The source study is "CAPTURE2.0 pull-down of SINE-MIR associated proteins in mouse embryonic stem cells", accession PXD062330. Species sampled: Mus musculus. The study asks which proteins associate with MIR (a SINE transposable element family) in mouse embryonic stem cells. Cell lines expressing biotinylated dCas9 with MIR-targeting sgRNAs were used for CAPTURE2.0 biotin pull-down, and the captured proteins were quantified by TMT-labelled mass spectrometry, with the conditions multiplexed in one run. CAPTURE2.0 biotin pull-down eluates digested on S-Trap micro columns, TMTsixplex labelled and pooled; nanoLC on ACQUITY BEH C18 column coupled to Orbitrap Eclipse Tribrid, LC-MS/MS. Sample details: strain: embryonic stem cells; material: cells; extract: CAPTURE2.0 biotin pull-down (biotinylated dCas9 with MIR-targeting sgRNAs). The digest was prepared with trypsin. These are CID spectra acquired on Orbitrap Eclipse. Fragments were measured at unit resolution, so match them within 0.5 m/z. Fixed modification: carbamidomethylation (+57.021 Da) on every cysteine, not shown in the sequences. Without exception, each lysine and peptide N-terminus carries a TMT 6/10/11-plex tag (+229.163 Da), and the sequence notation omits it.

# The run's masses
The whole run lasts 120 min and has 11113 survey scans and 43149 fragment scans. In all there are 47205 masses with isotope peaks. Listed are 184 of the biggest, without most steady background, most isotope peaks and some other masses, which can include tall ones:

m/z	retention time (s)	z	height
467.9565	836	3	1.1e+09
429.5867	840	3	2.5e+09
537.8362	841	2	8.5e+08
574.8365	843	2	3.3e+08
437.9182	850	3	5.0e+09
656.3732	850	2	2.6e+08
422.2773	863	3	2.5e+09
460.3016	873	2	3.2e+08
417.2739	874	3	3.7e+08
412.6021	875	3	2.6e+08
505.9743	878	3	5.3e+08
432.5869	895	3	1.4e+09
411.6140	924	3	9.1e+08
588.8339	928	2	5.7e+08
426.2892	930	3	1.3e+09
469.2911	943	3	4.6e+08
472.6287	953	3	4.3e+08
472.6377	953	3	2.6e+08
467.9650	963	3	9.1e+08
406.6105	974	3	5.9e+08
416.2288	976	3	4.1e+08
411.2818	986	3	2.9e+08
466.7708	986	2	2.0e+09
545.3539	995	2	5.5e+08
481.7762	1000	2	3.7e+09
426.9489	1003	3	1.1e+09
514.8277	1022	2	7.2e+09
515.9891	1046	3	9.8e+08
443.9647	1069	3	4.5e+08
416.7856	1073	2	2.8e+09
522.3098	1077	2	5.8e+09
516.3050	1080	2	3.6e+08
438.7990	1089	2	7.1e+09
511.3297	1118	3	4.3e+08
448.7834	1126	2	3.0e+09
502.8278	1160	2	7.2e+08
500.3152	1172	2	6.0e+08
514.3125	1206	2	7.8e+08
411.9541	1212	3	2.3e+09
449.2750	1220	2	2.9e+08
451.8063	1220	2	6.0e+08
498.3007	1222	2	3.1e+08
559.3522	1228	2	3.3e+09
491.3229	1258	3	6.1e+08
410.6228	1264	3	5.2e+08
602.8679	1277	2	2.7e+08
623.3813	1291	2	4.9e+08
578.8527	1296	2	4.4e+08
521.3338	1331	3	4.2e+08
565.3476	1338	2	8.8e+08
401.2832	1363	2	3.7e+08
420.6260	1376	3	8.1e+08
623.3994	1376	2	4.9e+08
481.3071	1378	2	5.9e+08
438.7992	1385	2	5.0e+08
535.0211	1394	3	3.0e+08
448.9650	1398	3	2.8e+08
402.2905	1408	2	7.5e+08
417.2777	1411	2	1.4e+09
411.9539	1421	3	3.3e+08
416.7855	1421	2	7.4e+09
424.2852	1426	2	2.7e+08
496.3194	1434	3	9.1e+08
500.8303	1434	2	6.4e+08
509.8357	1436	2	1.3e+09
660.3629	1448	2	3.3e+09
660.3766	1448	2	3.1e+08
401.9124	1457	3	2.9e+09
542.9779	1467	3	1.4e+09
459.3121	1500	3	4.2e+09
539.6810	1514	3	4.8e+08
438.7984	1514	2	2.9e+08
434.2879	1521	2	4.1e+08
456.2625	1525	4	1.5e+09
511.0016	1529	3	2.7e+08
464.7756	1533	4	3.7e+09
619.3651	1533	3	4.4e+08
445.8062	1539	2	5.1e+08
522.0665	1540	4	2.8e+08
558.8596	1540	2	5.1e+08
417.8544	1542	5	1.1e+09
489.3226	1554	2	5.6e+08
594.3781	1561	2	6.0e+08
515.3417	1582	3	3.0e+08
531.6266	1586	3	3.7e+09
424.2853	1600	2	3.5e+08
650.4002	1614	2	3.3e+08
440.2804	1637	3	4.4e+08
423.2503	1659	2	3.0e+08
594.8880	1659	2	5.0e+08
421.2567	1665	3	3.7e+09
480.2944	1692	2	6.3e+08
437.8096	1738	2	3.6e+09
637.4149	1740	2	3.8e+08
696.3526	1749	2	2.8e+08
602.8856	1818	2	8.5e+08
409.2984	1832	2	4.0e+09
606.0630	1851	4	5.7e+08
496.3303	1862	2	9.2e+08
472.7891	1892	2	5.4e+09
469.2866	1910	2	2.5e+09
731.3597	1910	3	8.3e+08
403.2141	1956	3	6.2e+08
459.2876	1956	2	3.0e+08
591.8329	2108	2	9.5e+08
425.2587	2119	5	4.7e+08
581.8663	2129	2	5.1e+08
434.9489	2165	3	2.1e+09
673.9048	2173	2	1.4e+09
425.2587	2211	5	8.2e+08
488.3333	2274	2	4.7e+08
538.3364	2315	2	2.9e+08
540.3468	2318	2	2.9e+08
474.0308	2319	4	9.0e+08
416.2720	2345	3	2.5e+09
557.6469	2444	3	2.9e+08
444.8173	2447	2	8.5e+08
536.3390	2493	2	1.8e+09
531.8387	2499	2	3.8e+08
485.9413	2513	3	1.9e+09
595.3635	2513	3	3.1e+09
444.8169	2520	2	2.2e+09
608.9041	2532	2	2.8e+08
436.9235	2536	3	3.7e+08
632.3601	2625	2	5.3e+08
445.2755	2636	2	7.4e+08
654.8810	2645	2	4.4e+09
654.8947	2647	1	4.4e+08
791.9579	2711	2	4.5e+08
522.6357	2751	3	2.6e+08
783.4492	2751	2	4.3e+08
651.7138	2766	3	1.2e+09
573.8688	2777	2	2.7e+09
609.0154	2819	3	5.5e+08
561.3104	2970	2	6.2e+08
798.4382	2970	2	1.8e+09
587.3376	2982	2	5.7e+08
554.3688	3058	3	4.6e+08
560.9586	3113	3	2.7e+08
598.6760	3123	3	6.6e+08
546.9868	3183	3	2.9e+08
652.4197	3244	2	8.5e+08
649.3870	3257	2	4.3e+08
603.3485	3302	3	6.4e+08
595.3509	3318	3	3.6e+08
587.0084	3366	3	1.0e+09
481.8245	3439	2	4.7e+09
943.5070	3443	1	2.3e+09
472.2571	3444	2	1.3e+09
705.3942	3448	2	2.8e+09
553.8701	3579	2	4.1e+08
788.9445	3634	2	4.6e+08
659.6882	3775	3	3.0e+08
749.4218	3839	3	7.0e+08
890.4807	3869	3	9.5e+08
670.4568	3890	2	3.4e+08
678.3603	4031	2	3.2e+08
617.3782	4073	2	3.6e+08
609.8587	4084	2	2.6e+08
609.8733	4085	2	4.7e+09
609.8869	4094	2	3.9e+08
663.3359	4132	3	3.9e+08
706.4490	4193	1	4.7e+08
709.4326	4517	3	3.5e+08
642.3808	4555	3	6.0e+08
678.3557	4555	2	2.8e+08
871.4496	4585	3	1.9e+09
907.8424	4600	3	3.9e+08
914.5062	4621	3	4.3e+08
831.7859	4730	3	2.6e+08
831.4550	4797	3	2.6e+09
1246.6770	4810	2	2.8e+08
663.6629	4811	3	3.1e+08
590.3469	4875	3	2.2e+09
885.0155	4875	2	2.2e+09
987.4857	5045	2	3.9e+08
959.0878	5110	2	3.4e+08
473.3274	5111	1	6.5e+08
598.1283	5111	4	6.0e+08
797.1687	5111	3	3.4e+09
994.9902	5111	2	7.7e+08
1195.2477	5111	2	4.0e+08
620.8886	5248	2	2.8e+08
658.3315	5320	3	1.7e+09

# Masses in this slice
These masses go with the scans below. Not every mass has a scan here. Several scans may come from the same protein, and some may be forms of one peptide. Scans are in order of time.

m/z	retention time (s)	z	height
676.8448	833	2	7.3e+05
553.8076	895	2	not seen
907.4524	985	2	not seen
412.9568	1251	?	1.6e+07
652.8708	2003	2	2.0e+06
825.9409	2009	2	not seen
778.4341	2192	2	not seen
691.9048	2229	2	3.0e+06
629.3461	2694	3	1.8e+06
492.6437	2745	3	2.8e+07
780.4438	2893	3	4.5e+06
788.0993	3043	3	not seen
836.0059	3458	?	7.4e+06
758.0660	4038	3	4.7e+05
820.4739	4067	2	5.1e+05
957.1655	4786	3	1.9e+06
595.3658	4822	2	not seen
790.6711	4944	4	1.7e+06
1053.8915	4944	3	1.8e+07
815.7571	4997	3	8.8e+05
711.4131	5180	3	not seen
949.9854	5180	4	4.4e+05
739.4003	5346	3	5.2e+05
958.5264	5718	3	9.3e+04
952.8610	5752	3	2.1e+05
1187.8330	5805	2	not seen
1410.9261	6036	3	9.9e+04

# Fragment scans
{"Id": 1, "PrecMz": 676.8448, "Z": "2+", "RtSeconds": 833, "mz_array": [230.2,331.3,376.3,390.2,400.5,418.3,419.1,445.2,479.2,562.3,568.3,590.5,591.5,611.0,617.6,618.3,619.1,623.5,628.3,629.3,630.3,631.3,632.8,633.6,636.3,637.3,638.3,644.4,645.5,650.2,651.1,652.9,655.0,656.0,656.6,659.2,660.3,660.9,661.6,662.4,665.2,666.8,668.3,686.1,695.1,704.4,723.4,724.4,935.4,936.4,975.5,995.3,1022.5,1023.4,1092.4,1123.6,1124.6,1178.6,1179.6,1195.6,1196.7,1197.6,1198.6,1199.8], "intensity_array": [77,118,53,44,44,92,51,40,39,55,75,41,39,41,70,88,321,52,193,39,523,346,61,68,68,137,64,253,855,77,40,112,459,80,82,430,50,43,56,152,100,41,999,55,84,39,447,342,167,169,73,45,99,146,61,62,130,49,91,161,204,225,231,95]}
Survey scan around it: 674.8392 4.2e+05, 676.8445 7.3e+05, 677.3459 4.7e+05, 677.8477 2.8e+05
Possible identities: {"TSPDSTSSVSR": "almost certain, 98%"}
From: Shugoshin 2A (Sgo2a, Q7TSY8)
Peaks accounted for: 668.3 [p-H2O 2+]; 630.3 [b4]; 723.4 [y7]; 935.4 [y9]; 331.3 [b1]; 1022.5 [y10]; 418.3 [b2]; 618.3 [y6-H2O]; 975.5 [b8-NH3]; 636.3 [y6]; 1178.6 [b10]; 390.2 [a2]

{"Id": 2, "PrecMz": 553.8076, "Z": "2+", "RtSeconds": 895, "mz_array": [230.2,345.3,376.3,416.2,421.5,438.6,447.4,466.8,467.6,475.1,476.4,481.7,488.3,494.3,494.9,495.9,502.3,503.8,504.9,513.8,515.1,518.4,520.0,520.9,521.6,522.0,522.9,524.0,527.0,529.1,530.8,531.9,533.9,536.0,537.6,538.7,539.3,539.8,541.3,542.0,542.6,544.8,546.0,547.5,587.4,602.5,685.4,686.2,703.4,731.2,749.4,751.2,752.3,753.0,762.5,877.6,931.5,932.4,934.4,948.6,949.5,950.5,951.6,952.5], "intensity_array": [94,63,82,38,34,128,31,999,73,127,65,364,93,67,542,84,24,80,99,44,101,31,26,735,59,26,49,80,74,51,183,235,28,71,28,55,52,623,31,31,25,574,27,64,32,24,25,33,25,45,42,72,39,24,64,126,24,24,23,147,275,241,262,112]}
Possible identities: none found

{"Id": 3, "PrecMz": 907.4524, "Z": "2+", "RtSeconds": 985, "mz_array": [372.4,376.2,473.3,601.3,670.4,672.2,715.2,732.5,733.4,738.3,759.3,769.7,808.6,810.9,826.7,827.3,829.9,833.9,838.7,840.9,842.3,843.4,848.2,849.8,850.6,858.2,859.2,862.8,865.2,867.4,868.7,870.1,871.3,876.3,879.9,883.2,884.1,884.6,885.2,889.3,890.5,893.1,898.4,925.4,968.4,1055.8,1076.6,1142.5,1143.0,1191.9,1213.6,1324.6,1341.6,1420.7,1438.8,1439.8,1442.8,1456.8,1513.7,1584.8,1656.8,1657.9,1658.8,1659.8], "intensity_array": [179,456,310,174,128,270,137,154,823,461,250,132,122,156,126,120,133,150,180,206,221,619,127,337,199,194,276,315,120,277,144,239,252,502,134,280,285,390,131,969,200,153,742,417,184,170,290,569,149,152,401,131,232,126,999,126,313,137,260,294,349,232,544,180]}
Possible identities: {"AATQASSTESCDK": "almost certain, 99%"}
From: Lamina-associated polypeptide 2, isoforms alpha/zeta (Tmpo, Q61033)
Peaks accounted for: 1438.8 [b12]; 898.4 [p-H2O 2+]; 1142.5 [y8]; 738.3 [y4]; 376.2 [y1]; 1213.6 [y9]; 1442.8 [y11]; 473.3 [b3]; 1076.6 [b9]; 867.4 [y5]; 672.2 [b5]; 1513.7 [y12]; 759.3 [b6]; 1341.6 [y10]; 968.4 [y6]; 372.4 [b2]; 601.3 [b4]; 1324.6 [y10-NH3]; 1420.7 [b12-H2O]; 1439.8 [b12 isotope]

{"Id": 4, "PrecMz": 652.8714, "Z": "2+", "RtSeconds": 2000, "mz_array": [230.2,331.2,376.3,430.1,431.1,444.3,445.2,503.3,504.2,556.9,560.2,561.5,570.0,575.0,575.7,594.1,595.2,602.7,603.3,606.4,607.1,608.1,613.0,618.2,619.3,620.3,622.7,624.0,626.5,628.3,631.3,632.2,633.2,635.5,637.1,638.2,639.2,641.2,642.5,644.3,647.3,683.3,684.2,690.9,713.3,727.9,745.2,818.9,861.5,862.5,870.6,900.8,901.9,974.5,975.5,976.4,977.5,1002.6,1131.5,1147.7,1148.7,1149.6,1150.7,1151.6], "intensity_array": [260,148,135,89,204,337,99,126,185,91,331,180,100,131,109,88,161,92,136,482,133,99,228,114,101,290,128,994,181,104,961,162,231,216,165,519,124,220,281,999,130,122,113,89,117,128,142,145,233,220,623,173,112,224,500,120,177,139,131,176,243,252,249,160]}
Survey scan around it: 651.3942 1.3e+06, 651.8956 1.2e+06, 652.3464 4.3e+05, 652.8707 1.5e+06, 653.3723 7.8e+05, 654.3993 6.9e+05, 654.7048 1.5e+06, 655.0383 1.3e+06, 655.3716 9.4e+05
Possible identities: {"VDTVTSGIQR": "highly likely, 90%"}
From: Shugoshin 2A (Sgo2a, Q7TSY8)
Peaks accounted for: 444.3 [b2]; 560.2 [y5]; 861.5 [y8]; 626.5 [b4-H2O]; 331.2 [y6 2+]; 745.2 [b5]; 1002.6 [b8]; 445.2 [b2 isotope]

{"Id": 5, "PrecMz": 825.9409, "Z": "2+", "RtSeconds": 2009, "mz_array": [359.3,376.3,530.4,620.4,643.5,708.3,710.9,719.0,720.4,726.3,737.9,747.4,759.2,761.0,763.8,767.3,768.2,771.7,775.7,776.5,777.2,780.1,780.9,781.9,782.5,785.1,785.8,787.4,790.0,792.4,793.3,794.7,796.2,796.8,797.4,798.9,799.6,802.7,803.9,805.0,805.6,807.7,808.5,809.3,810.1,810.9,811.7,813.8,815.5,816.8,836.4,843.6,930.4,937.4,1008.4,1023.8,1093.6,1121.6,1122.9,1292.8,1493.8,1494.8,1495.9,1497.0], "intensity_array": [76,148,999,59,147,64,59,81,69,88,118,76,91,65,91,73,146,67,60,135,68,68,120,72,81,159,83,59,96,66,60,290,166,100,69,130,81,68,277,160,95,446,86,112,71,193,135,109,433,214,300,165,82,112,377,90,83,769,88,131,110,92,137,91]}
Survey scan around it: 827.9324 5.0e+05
Possible identities: {"ETCTDTALPGK": "almost certain, 99%"}
From: Lamina-associated polypeptide 2, isoforms alpha/zeta (Tmpo, Q61033)
Peaks accounted for: 530.4 [y3]; 1121.6 [b8]; 815.5 [y6]; 1008.4 [b7]; 836.4 [b5]; 816.8 [p-H2O 2+]; 376.3 [y1]; 643.5 [y4]; 1292.8 [y10]; 937.4 [b6]; 1093.6 [a8]; 620.4 [b3]

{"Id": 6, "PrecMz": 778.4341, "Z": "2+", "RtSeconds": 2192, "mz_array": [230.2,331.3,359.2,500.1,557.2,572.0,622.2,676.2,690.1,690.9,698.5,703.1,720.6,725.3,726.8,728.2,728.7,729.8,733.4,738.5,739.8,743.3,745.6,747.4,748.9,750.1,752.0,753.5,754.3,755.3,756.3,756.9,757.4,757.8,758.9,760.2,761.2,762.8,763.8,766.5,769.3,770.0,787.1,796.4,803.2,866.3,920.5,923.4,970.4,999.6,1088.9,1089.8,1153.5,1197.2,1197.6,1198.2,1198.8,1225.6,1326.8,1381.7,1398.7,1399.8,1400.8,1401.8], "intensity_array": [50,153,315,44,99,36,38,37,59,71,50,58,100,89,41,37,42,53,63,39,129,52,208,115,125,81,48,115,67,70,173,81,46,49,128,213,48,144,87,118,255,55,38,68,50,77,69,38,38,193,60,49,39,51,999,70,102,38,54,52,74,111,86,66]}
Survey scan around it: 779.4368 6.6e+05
Possible identities: {"EPTPVLGSGASVGR": "almost certain, 99%"}
From: Lamina-associated polypeptide 2, isoforms alpha/zeta (Tmpo, Q61033)
Peaks accounted for: 1197.6 [y13]; 359.2 [b1]; 769.3 [p-H2O 2+]; 999.6 [y11]; 331.3 [y3 or a1]; 753.5 [b5]; 557.2 [b3]; 725.3 [a5]; 754.3 [b5 isotope]; 1381.7 [b13]; 1225.6 [b11]; 923.4 [b7]

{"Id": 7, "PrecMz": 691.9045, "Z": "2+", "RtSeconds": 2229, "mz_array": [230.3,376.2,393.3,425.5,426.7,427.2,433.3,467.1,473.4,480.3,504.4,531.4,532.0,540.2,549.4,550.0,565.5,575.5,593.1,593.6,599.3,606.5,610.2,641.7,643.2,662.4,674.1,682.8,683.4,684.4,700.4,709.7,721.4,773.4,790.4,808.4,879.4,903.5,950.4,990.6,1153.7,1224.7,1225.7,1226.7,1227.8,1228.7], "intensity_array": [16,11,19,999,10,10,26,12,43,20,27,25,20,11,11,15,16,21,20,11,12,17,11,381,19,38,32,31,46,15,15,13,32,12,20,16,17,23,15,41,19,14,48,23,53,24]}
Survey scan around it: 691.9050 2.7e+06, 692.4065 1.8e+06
Possible identities: {"YSLQSAAGK": "highly likely, 90%"}
From: Sister chromatid cohesion protein PDS5 homolog B (Pds5b, Q4VA53)
Peaks accounted for: 662.4 [y5]; 721.4 [b4]; 682.8 [p-H2O 2+]; 504.4 [y3]; 433.3 [y2]; 903.5 [y7]

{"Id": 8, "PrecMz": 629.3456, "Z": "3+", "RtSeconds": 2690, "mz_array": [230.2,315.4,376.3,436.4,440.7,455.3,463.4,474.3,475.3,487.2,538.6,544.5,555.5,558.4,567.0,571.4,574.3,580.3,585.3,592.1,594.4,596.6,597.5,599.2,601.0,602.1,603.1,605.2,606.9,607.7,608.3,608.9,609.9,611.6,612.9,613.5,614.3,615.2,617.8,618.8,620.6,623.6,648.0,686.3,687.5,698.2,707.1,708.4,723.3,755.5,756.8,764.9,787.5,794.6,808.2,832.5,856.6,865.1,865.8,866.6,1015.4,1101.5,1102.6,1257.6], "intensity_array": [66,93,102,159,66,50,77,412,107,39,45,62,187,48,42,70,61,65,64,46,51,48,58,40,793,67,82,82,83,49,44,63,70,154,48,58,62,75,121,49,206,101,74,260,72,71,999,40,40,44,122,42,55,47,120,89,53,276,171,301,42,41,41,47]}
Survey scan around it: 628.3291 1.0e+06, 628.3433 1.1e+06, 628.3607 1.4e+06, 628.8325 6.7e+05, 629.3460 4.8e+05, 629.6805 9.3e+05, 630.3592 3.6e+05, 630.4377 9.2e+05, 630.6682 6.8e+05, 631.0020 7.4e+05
Possible identities: {"EDPDLSELEKPR": "almost certain, 98%"}
From: Sister chromatid cohesion protein PDS5 homolog B (Pds5b, Q4VA53)
Peaks accounted for: 707.1 [y10 2+]; 601.0 [y8 2+]; 474.3 [b2]; 686.3 [b4]; 620.6 [b9-H2O 2+]; 436.4 [y5 2+]; 808.2 [b10 2+]; 475.3 [b2 isotope]; 623.6 [p-H2O 3+]; 315.4 [y3 2+]; 687.5 [b4 isotope]; 571.4 [b3]; 544.5 [y7 2+]; 856.6 [b11 2+]; 1257.6 [b9]; 1015.4 [b7]

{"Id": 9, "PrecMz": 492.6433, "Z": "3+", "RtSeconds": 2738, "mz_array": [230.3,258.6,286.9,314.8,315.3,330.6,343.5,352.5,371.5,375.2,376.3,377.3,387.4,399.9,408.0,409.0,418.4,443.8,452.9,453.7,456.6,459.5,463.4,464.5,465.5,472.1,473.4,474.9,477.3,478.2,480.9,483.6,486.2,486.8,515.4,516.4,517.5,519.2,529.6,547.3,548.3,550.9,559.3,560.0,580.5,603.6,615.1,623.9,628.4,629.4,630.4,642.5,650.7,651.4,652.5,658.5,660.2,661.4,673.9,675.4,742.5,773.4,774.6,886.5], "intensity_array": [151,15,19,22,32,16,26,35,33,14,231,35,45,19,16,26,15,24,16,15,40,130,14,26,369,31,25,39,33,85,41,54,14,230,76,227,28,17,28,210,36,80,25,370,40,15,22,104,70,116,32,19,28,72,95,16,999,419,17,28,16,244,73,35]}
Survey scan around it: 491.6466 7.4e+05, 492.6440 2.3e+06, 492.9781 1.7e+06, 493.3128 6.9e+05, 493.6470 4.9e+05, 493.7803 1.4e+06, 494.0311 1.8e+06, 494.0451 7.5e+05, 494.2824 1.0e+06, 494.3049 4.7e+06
Possible identities: none found

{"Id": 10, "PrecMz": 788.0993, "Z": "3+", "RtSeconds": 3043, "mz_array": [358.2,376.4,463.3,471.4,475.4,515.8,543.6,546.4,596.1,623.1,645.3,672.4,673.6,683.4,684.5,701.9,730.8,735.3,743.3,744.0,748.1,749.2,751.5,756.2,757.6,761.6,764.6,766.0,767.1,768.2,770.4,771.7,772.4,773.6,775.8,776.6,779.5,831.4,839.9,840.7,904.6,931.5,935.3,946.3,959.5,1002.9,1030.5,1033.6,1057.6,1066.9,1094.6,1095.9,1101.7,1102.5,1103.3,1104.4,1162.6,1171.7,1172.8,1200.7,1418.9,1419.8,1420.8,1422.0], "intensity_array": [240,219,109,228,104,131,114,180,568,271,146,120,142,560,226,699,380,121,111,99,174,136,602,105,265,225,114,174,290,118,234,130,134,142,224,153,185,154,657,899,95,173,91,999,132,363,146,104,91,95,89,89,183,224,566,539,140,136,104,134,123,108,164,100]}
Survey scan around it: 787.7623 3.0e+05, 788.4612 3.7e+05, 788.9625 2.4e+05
Possible identities: {"QIPDLYPDRNESQISK picked at isotope +1": "more likely than not, 70%", "another sequence or form": "less likely, 30%"}
From: Shugoshin 2A (Sgo2a, Q7TSY8), if the peptide is right
Peaks accounted for: 946.3 [y14 2+]; 701.9 [y10 2+]; 839.9 [y12 2+]; 596.1 [y8 2+]; 683.4 [b4]; 1002.9 [y15 2+]; 358.2 [b1]; 471.4 [b2]; 684.5 [b4 isotope]; 376.4 [y1]; 779.5 [b5-NH3]; 1171.7 [b8]; 959.5 [b6]; 463.3 [y2]; 1172.8 [b8 isotope]

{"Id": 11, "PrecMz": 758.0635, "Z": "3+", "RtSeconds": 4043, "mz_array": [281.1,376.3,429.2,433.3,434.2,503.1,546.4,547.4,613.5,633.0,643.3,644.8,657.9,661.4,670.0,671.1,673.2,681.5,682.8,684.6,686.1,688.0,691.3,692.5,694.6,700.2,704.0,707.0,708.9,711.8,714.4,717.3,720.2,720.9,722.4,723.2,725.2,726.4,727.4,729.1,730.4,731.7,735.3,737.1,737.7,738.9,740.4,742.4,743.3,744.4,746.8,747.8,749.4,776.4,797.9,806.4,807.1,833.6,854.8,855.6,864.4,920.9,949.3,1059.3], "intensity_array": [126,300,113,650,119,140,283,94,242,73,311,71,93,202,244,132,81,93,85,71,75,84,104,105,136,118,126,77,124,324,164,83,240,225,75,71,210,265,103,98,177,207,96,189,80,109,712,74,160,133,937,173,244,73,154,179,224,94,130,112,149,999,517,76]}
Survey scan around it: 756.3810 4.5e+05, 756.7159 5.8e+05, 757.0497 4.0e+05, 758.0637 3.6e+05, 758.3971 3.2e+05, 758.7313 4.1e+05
Possible identities: {"TVYDAADMELTATDIGK": "almost certain, 99%"}
From: Shugoshin 2A (Sgo2a, Q7TSY8)
Peaks accounted for: 920.9 [b15 2+]; 433.3 [y2]; 949.3 [b16 2+]; 711.8 [y11 2+]; 376.3 [y1]; 546.4 [y3]; 670.0 [b10 2+]; 613.5 [b9 2+]; 661.4 [y4]; 806.4 [b13 2+]; 434.2 [y2 isotope]; 547.4 [y3 isotope]; 833.6 [y6]

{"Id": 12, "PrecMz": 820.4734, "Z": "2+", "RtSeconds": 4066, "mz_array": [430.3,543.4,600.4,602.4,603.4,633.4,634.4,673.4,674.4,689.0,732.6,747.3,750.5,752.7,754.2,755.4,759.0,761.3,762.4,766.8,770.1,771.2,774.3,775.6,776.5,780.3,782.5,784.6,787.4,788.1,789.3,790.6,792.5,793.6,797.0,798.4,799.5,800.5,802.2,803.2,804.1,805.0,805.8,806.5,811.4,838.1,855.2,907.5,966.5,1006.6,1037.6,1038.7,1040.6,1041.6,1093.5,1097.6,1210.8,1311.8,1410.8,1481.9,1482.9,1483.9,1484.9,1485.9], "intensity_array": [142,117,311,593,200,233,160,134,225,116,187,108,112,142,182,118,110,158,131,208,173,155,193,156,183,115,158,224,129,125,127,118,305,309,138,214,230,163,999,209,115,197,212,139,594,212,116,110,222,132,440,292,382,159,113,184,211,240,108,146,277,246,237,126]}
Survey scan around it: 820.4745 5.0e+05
Possible identities: {"SLGDAFSVSLGK picked at isotope +1": "highly likely, 95%"}
From: Shugoshin 2A (Sgo2a, Q7TSY8)
Peaks accounted for: 811.4 [p-H2O 2+]; 602.4 [b4]; 1037.6 [y8]; 1038.7 [y8 isotope]; 633.4 [y4]; 966.5 [y7]; 603.4 [b4 isotope]; 732.6 [y5]; 430.3 [b2]; 673.4 [b5]; 1006.6 [b8]; 1093.5 [b9]; 907.5 [b7]

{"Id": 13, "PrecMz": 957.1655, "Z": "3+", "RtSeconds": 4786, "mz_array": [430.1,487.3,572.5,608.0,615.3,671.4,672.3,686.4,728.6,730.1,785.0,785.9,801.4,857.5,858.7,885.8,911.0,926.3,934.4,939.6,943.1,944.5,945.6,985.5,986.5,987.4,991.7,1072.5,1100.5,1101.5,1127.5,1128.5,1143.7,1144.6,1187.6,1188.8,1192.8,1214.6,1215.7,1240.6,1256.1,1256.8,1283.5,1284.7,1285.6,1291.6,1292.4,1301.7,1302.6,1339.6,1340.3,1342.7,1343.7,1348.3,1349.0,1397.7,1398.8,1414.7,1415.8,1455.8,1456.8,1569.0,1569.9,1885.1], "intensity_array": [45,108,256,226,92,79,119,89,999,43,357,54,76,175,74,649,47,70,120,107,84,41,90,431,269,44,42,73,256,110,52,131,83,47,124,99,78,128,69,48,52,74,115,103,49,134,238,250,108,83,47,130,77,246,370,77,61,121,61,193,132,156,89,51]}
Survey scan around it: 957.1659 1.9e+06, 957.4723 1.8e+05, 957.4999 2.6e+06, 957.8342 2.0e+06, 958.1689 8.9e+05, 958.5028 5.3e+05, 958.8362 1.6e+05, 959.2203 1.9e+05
Possible identities: {"SLQADISQAAQIINSDPSDAQQALR": "almost certain, 99%"}
From: Lamina-associated polypeptide 2, isoforms alpha/zeta (Tmpo, Q61033)
Peaks accounted for: 728.6 [b12 2+]; 885.8 [b15 2+]; 985.5 [y9]; 785.0 [b13 2+]; 986.5 [y9 isotope]; 572.5 [b9 2+]; 1100.5 [y10]; 1301.7 [y12]; 1348.3 [b24 2+]; 608.0 [b10 2+]; 1455.8 [b12]; 857.5 [b6]; 1569.0 [b13]; 1291.6 [b23 2+]; 1456.8 [b12 isotope]; 1128.5 [b20 2+]; 1342.7 [b11]; 1214.6 [b10]; 1187.6 [y11]; 1414.7 [y13]; 1101.5 [y10 isotope]; 487.3 [y4]; 1302.6 [y12 isotope]; 1188.8 [y11 isotope]; 615.3 [y5]; 686.4 [y6]; 1569.9 [b13 isotope]; 943.1 [b16 2+]; 1143.7 [b9]; 1343.7 [b11 isotope]; 1397.7 [y13-NH3]; 801.4 [y7]; 858.7 [b6 isotope]; 1072.5 [b8]; 1215.7 [b10 isotope]; 1398.8 [y13-NH3 isotope]; 1415.8 [y13 isotope]; 1256.1 [b22 2+]; 1885.1 [b16]; 1144.6 [b9 isotope]; 991.7 [b17 2+]; 944.5 [b7]

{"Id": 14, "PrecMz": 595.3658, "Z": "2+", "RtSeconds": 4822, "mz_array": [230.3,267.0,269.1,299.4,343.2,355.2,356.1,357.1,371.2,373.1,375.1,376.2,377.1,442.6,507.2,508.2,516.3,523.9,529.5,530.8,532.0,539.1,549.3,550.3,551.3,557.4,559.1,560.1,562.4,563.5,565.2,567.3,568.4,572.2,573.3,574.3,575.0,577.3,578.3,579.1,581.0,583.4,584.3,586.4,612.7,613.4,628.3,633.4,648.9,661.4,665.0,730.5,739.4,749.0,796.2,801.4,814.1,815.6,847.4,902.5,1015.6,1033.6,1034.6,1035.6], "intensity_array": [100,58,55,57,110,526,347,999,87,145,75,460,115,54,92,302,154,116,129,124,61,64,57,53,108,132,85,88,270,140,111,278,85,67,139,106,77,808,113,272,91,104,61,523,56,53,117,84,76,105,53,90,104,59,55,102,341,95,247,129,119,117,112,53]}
Possible identities: unknown

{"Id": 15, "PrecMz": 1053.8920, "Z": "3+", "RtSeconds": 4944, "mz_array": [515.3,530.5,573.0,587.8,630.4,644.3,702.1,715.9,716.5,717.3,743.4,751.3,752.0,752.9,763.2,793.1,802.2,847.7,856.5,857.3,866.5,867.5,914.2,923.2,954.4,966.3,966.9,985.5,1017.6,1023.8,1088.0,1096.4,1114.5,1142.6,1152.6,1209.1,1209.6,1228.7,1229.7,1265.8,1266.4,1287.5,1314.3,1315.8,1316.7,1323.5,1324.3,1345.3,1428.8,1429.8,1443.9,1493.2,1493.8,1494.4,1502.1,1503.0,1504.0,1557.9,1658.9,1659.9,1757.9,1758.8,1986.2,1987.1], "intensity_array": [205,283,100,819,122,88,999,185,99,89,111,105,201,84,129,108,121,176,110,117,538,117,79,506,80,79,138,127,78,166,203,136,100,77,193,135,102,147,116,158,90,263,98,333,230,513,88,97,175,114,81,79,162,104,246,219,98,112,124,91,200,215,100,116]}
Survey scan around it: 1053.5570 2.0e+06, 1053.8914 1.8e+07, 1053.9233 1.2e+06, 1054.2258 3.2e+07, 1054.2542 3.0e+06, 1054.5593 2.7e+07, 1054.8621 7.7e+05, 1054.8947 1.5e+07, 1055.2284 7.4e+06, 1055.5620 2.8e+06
Possible identities: {"LEDKDDLDVTELSNEELLDQLVR": "almost certain, 99%"}
From: Lamina-associated polypeptide 2, isoforms alpha/zeta (Tmpo, Q61033)
Peaks accounted for: 702.1 [b8 2+]; 587.8 [b6 2+]; 866.5 [b11 2+]; 1323.5 [b19 2+]; 923.2 [b12 2+]; 1315.8 [y11]; 530.5 [b5 2+]; 1287.5 [y20 2+ or b7]; 1316.7 [y11 isotope]; 1758.8 [y15 isotope]; 515.3 [y4]; 1088.0 [b15 2+]; 1757.9 [y15]; 1152.6 [b16 2+]; 1428.8 [y12]; 1023.8 [b14 2+]; 1493.8 [b22 2+]; 1265.8 [b18 2+]; 1228.7 [y10]; 966.9 [b13 2+]; 1209.1 [b17 2+]; 985.5 [y8]; 1658.9 [y14]; 630.4 [y5]; 802.2 [b10 2+]; 1987.1 [y17 isotope]; 1229.7 [y10 isotope]; 1429.8 [y12 isotope]; 1557.9 [y13]; 743.4 [y6]; 856.5 [y7]; 1986.2 [y17]; 1114.5 [y9]; 1314.3 [b19-H2O 2+]; 1659.9 [y14 isotope]; 1443.9 [b21 2+]; 914.2 [b12-H2O 2+]

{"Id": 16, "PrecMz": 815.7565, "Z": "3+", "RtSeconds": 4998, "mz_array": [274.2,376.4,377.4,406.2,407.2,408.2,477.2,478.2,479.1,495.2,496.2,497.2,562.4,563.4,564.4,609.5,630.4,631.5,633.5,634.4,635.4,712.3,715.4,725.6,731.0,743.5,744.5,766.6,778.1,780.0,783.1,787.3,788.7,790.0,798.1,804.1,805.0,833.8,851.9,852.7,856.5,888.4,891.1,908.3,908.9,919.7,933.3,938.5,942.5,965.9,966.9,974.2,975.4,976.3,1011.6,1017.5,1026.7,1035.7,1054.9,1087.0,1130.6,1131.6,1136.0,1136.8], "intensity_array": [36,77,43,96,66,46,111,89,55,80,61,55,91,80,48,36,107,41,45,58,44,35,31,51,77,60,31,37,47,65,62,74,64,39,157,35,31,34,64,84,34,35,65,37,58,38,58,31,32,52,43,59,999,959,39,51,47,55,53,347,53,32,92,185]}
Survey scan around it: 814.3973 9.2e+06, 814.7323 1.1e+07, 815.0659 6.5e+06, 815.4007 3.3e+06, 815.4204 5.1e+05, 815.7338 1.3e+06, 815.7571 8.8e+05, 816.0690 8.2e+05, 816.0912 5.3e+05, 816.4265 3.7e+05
Against scan 15, this peptide measures about 714.41 Da lighter. The peaks in common include that scan's y5, y6 and y7. Shifted by that mass, divided by the ion's charge: that scan's b21 2+ to 1087.0 (b17 2+ here).
Possible identities: {"DDLDVTELSNEELLDQLVR": "highly likely, 90%"}
From: Lamina-associated polypeptide 2, isoforms alpha/zeta (Tmpo, Q61033)
Peaks accounted for: 1087.0 [b17 2+]; 630.4 [y5]; 1136.0 [b18 2+]; 787.3 [b5]; 743.5 [y6]; 1130.6 [b8]; 1017.5 [b7]; 631.5 [y5 isotope]; 274.2 [y2]; 888.4 [b6]; 856.5 [y7]; 1131.6 [b8 isotope]; 744.5 [y6 isotope]

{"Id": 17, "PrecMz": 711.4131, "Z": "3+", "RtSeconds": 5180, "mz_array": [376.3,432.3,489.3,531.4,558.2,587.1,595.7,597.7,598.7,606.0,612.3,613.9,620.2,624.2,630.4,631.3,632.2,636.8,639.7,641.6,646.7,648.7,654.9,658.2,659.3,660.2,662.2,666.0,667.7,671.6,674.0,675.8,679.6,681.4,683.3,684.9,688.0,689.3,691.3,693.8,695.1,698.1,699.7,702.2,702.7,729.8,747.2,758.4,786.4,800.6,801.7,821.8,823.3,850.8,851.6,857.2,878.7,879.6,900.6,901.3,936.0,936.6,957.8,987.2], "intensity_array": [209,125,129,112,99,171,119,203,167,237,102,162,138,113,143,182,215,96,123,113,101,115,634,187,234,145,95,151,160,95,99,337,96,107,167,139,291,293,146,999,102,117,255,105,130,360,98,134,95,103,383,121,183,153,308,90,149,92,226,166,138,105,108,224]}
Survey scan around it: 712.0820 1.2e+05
Possible identities: {"LVEQLFSSGAIQVVVASR": "highly likely, 90%"}
From: U5 small nuclear ribonucleoprotein 200 kDa helicase (Snrnp200, Q6P4T2)
Peaks accounted for: 801.7 [b13 2+]; 688.0 [b11 2+]; 900.6 [b15 2+]; 631.3 [b10 2+]; 630.4 [y6]; 758.4 [y7]; 432.3 [y4]; 531.4 [y5]; 681.4 [b4-H2O]

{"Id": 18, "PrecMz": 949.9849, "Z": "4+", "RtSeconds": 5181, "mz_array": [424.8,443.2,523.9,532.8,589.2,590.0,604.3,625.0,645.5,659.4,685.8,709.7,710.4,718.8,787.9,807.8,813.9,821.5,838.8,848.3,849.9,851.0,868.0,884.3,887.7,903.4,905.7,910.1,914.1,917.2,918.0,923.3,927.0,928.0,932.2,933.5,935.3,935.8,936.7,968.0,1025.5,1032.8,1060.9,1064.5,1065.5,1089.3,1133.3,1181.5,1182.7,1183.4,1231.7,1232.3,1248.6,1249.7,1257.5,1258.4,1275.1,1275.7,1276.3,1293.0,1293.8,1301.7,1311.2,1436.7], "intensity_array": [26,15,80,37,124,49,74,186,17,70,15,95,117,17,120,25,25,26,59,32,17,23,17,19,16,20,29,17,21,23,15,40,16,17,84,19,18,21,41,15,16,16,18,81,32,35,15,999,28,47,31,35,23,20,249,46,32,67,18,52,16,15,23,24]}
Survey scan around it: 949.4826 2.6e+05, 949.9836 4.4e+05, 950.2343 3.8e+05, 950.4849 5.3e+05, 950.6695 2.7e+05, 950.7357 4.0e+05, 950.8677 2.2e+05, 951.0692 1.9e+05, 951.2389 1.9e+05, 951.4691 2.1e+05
Possible identities: {"DCVPFSELASTPSGAFFQGISFPEISTRPPLGR": "highly likely, 90%"}
From: Lamina-associated polypeptide 2, isoforms alpha/zeta (Tmpo, Q61033)
Peaks accounted for: 1181.5 [y22 2+]; 625.0 [b9 2+]; 589.2 [b8 2+]; 787.9 [y22 3+]; 1064.5 [b7]; 604.3 [b3]; 1089.3 [y20 2+]; 1275.1 [y24 2+]; 848.3 [b5]; 1065.5 [b7 isotope]; 1231.7 [y23 2+]; 813.9 [y15 2+]; 1436.7 [b11]; 1248.6 [b9]; 1249.7 [b9 isotope]

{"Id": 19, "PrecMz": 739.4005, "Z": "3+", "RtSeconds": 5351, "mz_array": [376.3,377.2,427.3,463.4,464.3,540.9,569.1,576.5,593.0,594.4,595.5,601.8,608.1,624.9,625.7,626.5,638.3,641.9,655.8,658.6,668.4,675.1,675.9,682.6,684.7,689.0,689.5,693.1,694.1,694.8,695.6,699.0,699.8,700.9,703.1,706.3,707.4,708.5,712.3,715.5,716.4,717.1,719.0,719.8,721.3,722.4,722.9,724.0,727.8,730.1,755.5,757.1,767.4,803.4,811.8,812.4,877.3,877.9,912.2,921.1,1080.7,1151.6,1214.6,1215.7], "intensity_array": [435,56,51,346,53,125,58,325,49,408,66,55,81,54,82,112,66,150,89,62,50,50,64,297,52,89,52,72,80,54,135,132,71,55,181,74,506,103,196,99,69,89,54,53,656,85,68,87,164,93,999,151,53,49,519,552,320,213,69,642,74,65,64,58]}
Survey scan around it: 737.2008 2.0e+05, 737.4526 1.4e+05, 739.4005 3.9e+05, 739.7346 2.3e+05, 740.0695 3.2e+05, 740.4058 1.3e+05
Possible identities: {"LYTVCDVAMNIIMSK": "almost certain, 99%"}
From: Sister chromatid cohesion protein PDS5 homolog B (Pds5b, Q4VA53)
Peaks accounted for: 755.5 [b11 2+]; 921.1 [b14 2+]; 811.8 [b12 2+]; 707.4 [y4]; 376.3 [y1]; 594.4 [y3]; 463.4 [y2]; 576.5 [b8 2+]; 877.3 [b13 2+]; 641.9 [b9 2+]; 699.0 [b10 2+]; 540.9 [b7 2+]; 708.5 [y4 isotope]; 1080.7 [b7]; 706.3 [b4]; 595.5 [y3 isotope]; 1151.6 [b8]; 675.9 [y10 2+]; 569.1 [y8 2+]; 377.2 [y1 isotope]; 464.3 [y2 isotope]

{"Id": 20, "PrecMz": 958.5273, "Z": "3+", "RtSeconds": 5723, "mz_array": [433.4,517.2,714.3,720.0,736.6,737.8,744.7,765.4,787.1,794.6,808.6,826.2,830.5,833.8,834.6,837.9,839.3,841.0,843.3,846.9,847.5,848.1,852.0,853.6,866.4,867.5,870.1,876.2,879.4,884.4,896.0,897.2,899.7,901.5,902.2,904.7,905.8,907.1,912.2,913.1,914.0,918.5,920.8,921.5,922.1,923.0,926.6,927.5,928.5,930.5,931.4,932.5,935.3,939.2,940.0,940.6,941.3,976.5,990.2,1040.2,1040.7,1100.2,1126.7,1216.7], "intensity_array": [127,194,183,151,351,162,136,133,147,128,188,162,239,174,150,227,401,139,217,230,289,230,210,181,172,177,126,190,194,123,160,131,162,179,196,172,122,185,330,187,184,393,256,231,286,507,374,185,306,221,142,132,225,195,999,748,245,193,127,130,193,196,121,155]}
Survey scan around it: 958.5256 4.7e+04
Possible identities: {"TAQAIEPYITNFFNQVLM[Oxidation]LGK picked at isotope +1": "less likely, 25%", "another sequence or form": "more likely than not, 75%"}
From: Sister chromatid cohesion protein PDS5 homolog B (Pds5b, Q4VA53), if the peptide is right
Peaks accounted for: 940.6 [b7]; 920.8 [b14 2+]; 1216.7 [b9]; 433.4 [y2]

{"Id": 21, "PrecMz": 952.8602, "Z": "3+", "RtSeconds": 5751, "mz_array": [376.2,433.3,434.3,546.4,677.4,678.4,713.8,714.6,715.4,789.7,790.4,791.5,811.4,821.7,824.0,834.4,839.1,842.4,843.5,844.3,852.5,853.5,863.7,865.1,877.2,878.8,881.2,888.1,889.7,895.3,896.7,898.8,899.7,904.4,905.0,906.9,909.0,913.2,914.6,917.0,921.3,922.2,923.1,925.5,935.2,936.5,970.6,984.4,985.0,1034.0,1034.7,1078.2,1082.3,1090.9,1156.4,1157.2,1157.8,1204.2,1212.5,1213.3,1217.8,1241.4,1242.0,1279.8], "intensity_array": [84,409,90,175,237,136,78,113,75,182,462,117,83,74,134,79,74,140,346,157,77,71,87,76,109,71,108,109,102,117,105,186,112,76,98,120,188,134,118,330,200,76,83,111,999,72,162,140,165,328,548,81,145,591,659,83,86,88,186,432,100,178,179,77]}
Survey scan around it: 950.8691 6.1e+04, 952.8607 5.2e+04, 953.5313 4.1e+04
Possible identities: {"TAQAIEPYITNFFNQVLMLGK": "highly likely, 90%"}
From: Sister chromatid cohesion protein PDS5 homolog B (Pds5b, Q4VA53)
Peaks accounted for: 1156.4 [b18 2+]; 1090.9 [b17 2+]; 790.4 [y5]; 433.3 [y2]; 843.5 [b6]; 1034.0 [b16 2+]; 677.4 [y4]; 1212.5 [b19 2+]; 1241.4 [b20 2+]; 546.4 [y3]; 985.0 [b15 2+]; 844.3 [b6 isotope]; 678.4 [y4 isotope]; 791.5 [y5 isotope]; 889.7 [y6]; 434.3 [y2 isotope]; 863.7 [b13 2+]; 376.2 [y1]; 713.8 [y10 2+]

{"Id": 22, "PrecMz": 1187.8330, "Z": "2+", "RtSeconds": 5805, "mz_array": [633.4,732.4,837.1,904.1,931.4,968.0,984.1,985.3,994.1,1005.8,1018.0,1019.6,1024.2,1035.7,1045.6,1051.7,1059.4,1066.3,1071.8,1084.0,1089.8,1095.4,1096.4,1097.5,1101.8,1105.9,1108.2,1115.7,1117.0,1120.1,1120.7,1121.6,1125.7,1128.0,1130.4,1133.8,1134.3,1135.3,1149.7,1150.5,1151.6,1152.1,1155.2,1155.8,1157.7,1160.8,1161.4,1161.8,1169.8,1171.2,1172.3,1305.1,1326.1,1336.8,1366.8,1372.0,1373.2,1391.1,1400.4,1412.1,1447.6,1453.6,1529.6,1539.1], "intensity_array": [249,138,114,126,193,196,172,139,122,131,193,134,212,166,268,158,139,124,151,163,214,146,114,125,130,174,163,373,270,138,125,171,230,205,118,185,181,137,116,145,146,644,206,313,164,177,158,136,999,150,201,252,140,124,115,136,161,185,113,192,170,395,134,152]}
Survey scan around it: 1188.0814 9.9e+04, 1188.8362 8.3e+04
Possible identities: not identified

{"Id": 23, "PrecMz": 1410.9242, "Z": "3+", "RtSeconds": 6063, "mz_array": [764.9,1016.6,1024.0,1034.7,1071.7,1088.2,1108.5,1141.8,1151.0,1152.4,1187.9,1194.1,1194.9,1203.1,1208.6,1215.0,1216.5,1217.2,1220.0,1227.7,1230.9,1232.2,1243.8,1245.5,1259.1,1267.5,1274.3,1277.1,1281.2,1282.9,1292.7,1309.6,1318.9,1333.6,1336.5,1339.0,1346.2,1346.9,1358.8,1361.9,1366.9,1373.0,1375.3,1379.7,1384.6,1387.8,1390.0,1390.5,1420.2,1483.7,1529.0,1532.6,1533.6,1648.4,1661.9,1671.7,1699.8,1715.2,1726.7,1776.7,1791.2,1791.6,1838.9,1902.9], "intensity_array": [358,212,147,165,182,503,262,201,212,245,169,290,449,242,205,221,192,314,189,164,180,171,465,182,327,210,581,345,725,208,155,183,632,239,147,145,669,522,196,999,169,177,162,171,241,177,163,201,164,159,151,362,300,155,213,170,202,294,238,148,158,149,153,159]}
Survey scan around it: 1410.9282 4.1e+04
Possible identities: no peptide assigned

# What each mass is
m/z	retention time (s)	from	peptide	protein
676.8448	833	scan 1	TSPDSTSSVSR	Sgo2a
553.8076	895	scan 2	unknown	-
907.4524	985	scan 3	AATQASSTESCDK	Tmpo
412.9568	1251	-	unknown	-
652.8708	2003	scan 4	VDTVTSGIQR	Sgo2a
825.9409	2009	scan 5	ETCTDTALPGK	Tmpo
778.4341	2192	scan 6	EPTPVLGSGASVGR	Tmpo
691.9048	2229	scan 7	YSLQSAAGK	Pds5b
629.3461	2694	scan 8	EDPDLSELEKPR	Pds5b
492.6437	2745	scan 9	unknown	-
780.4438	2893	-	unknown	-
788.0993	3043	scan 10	QIPDLYPDRNESQISK picked at isotope +1 (uncertain)	Sgo2a, if the peptide is right
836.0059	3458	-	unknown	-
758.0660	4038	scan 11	TVYDAADMELTATDIGK	Sgo2a
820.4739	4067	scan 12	SLGDAFSVSLGK picked at isotope +1	Sgo2a
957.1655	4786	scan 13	SLQADISQAAQIINSDPSDAQQALR	Tmpo
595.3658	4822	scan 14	unknown	-
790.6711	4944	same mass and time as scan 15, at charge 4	LEDKDDLDVTELSNEELLDQLVR	Tmpo
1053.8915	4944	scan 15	LEDKDDLDVTELSNEELLDQLVR	Tmpo
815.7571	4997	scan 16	DDLDVTELSNEELLDQLVR	Tmpo
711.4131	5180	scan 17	LVEQLFSSGAIQVVVASR	Snrnp200
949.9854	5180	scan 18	DCVPFSELASTPSGAFFQGISFPEISTRPPLGR	Tmpo
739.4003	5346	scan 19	LYTVCDVAMNIIMSK	Pds5b
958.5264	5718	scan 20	TAQAIEPYITNFFNQVLM[Oxidation]LGK picked at isotope +1 (only a guess)	Pds5b, if the peptide is right
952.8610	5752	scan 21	TAQAIEPYITNFFNQVLMLGK	Pds5b
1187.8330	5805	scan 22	unknown	-
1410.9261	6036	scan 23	unknown	-

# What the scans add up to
- Scans 1, 4, 11 and 12: 4 peptides of Shugoshin 2A (Sgo2a, Q7TSY8). These scans cover residues 8-17, 184-194, 350-366 and 950-961 of its 1164 residues. Scan 10 may belong here too.
- Scans 3, 5, 6, 13, 15, 16 and 18: 7 peptides of Lamina-associated polypeptide 2, isoforms alpha/zeta (Tmpo, Q61033). These scans cover residues 72-85, 103-125, 201-233, 252-262, 550-562 and 591-615 of its 693 residues.
- Scans 7, 8, 19 and 21: 4 peptides of Sister chromatid cohesion protein PDS5 homolog B (Pds5b, Q4VA53). These scans cover residues 225-245, 419-427, 1065-1079 and 1202-1213 of its 1446 residues. Scan 20 may belong here too.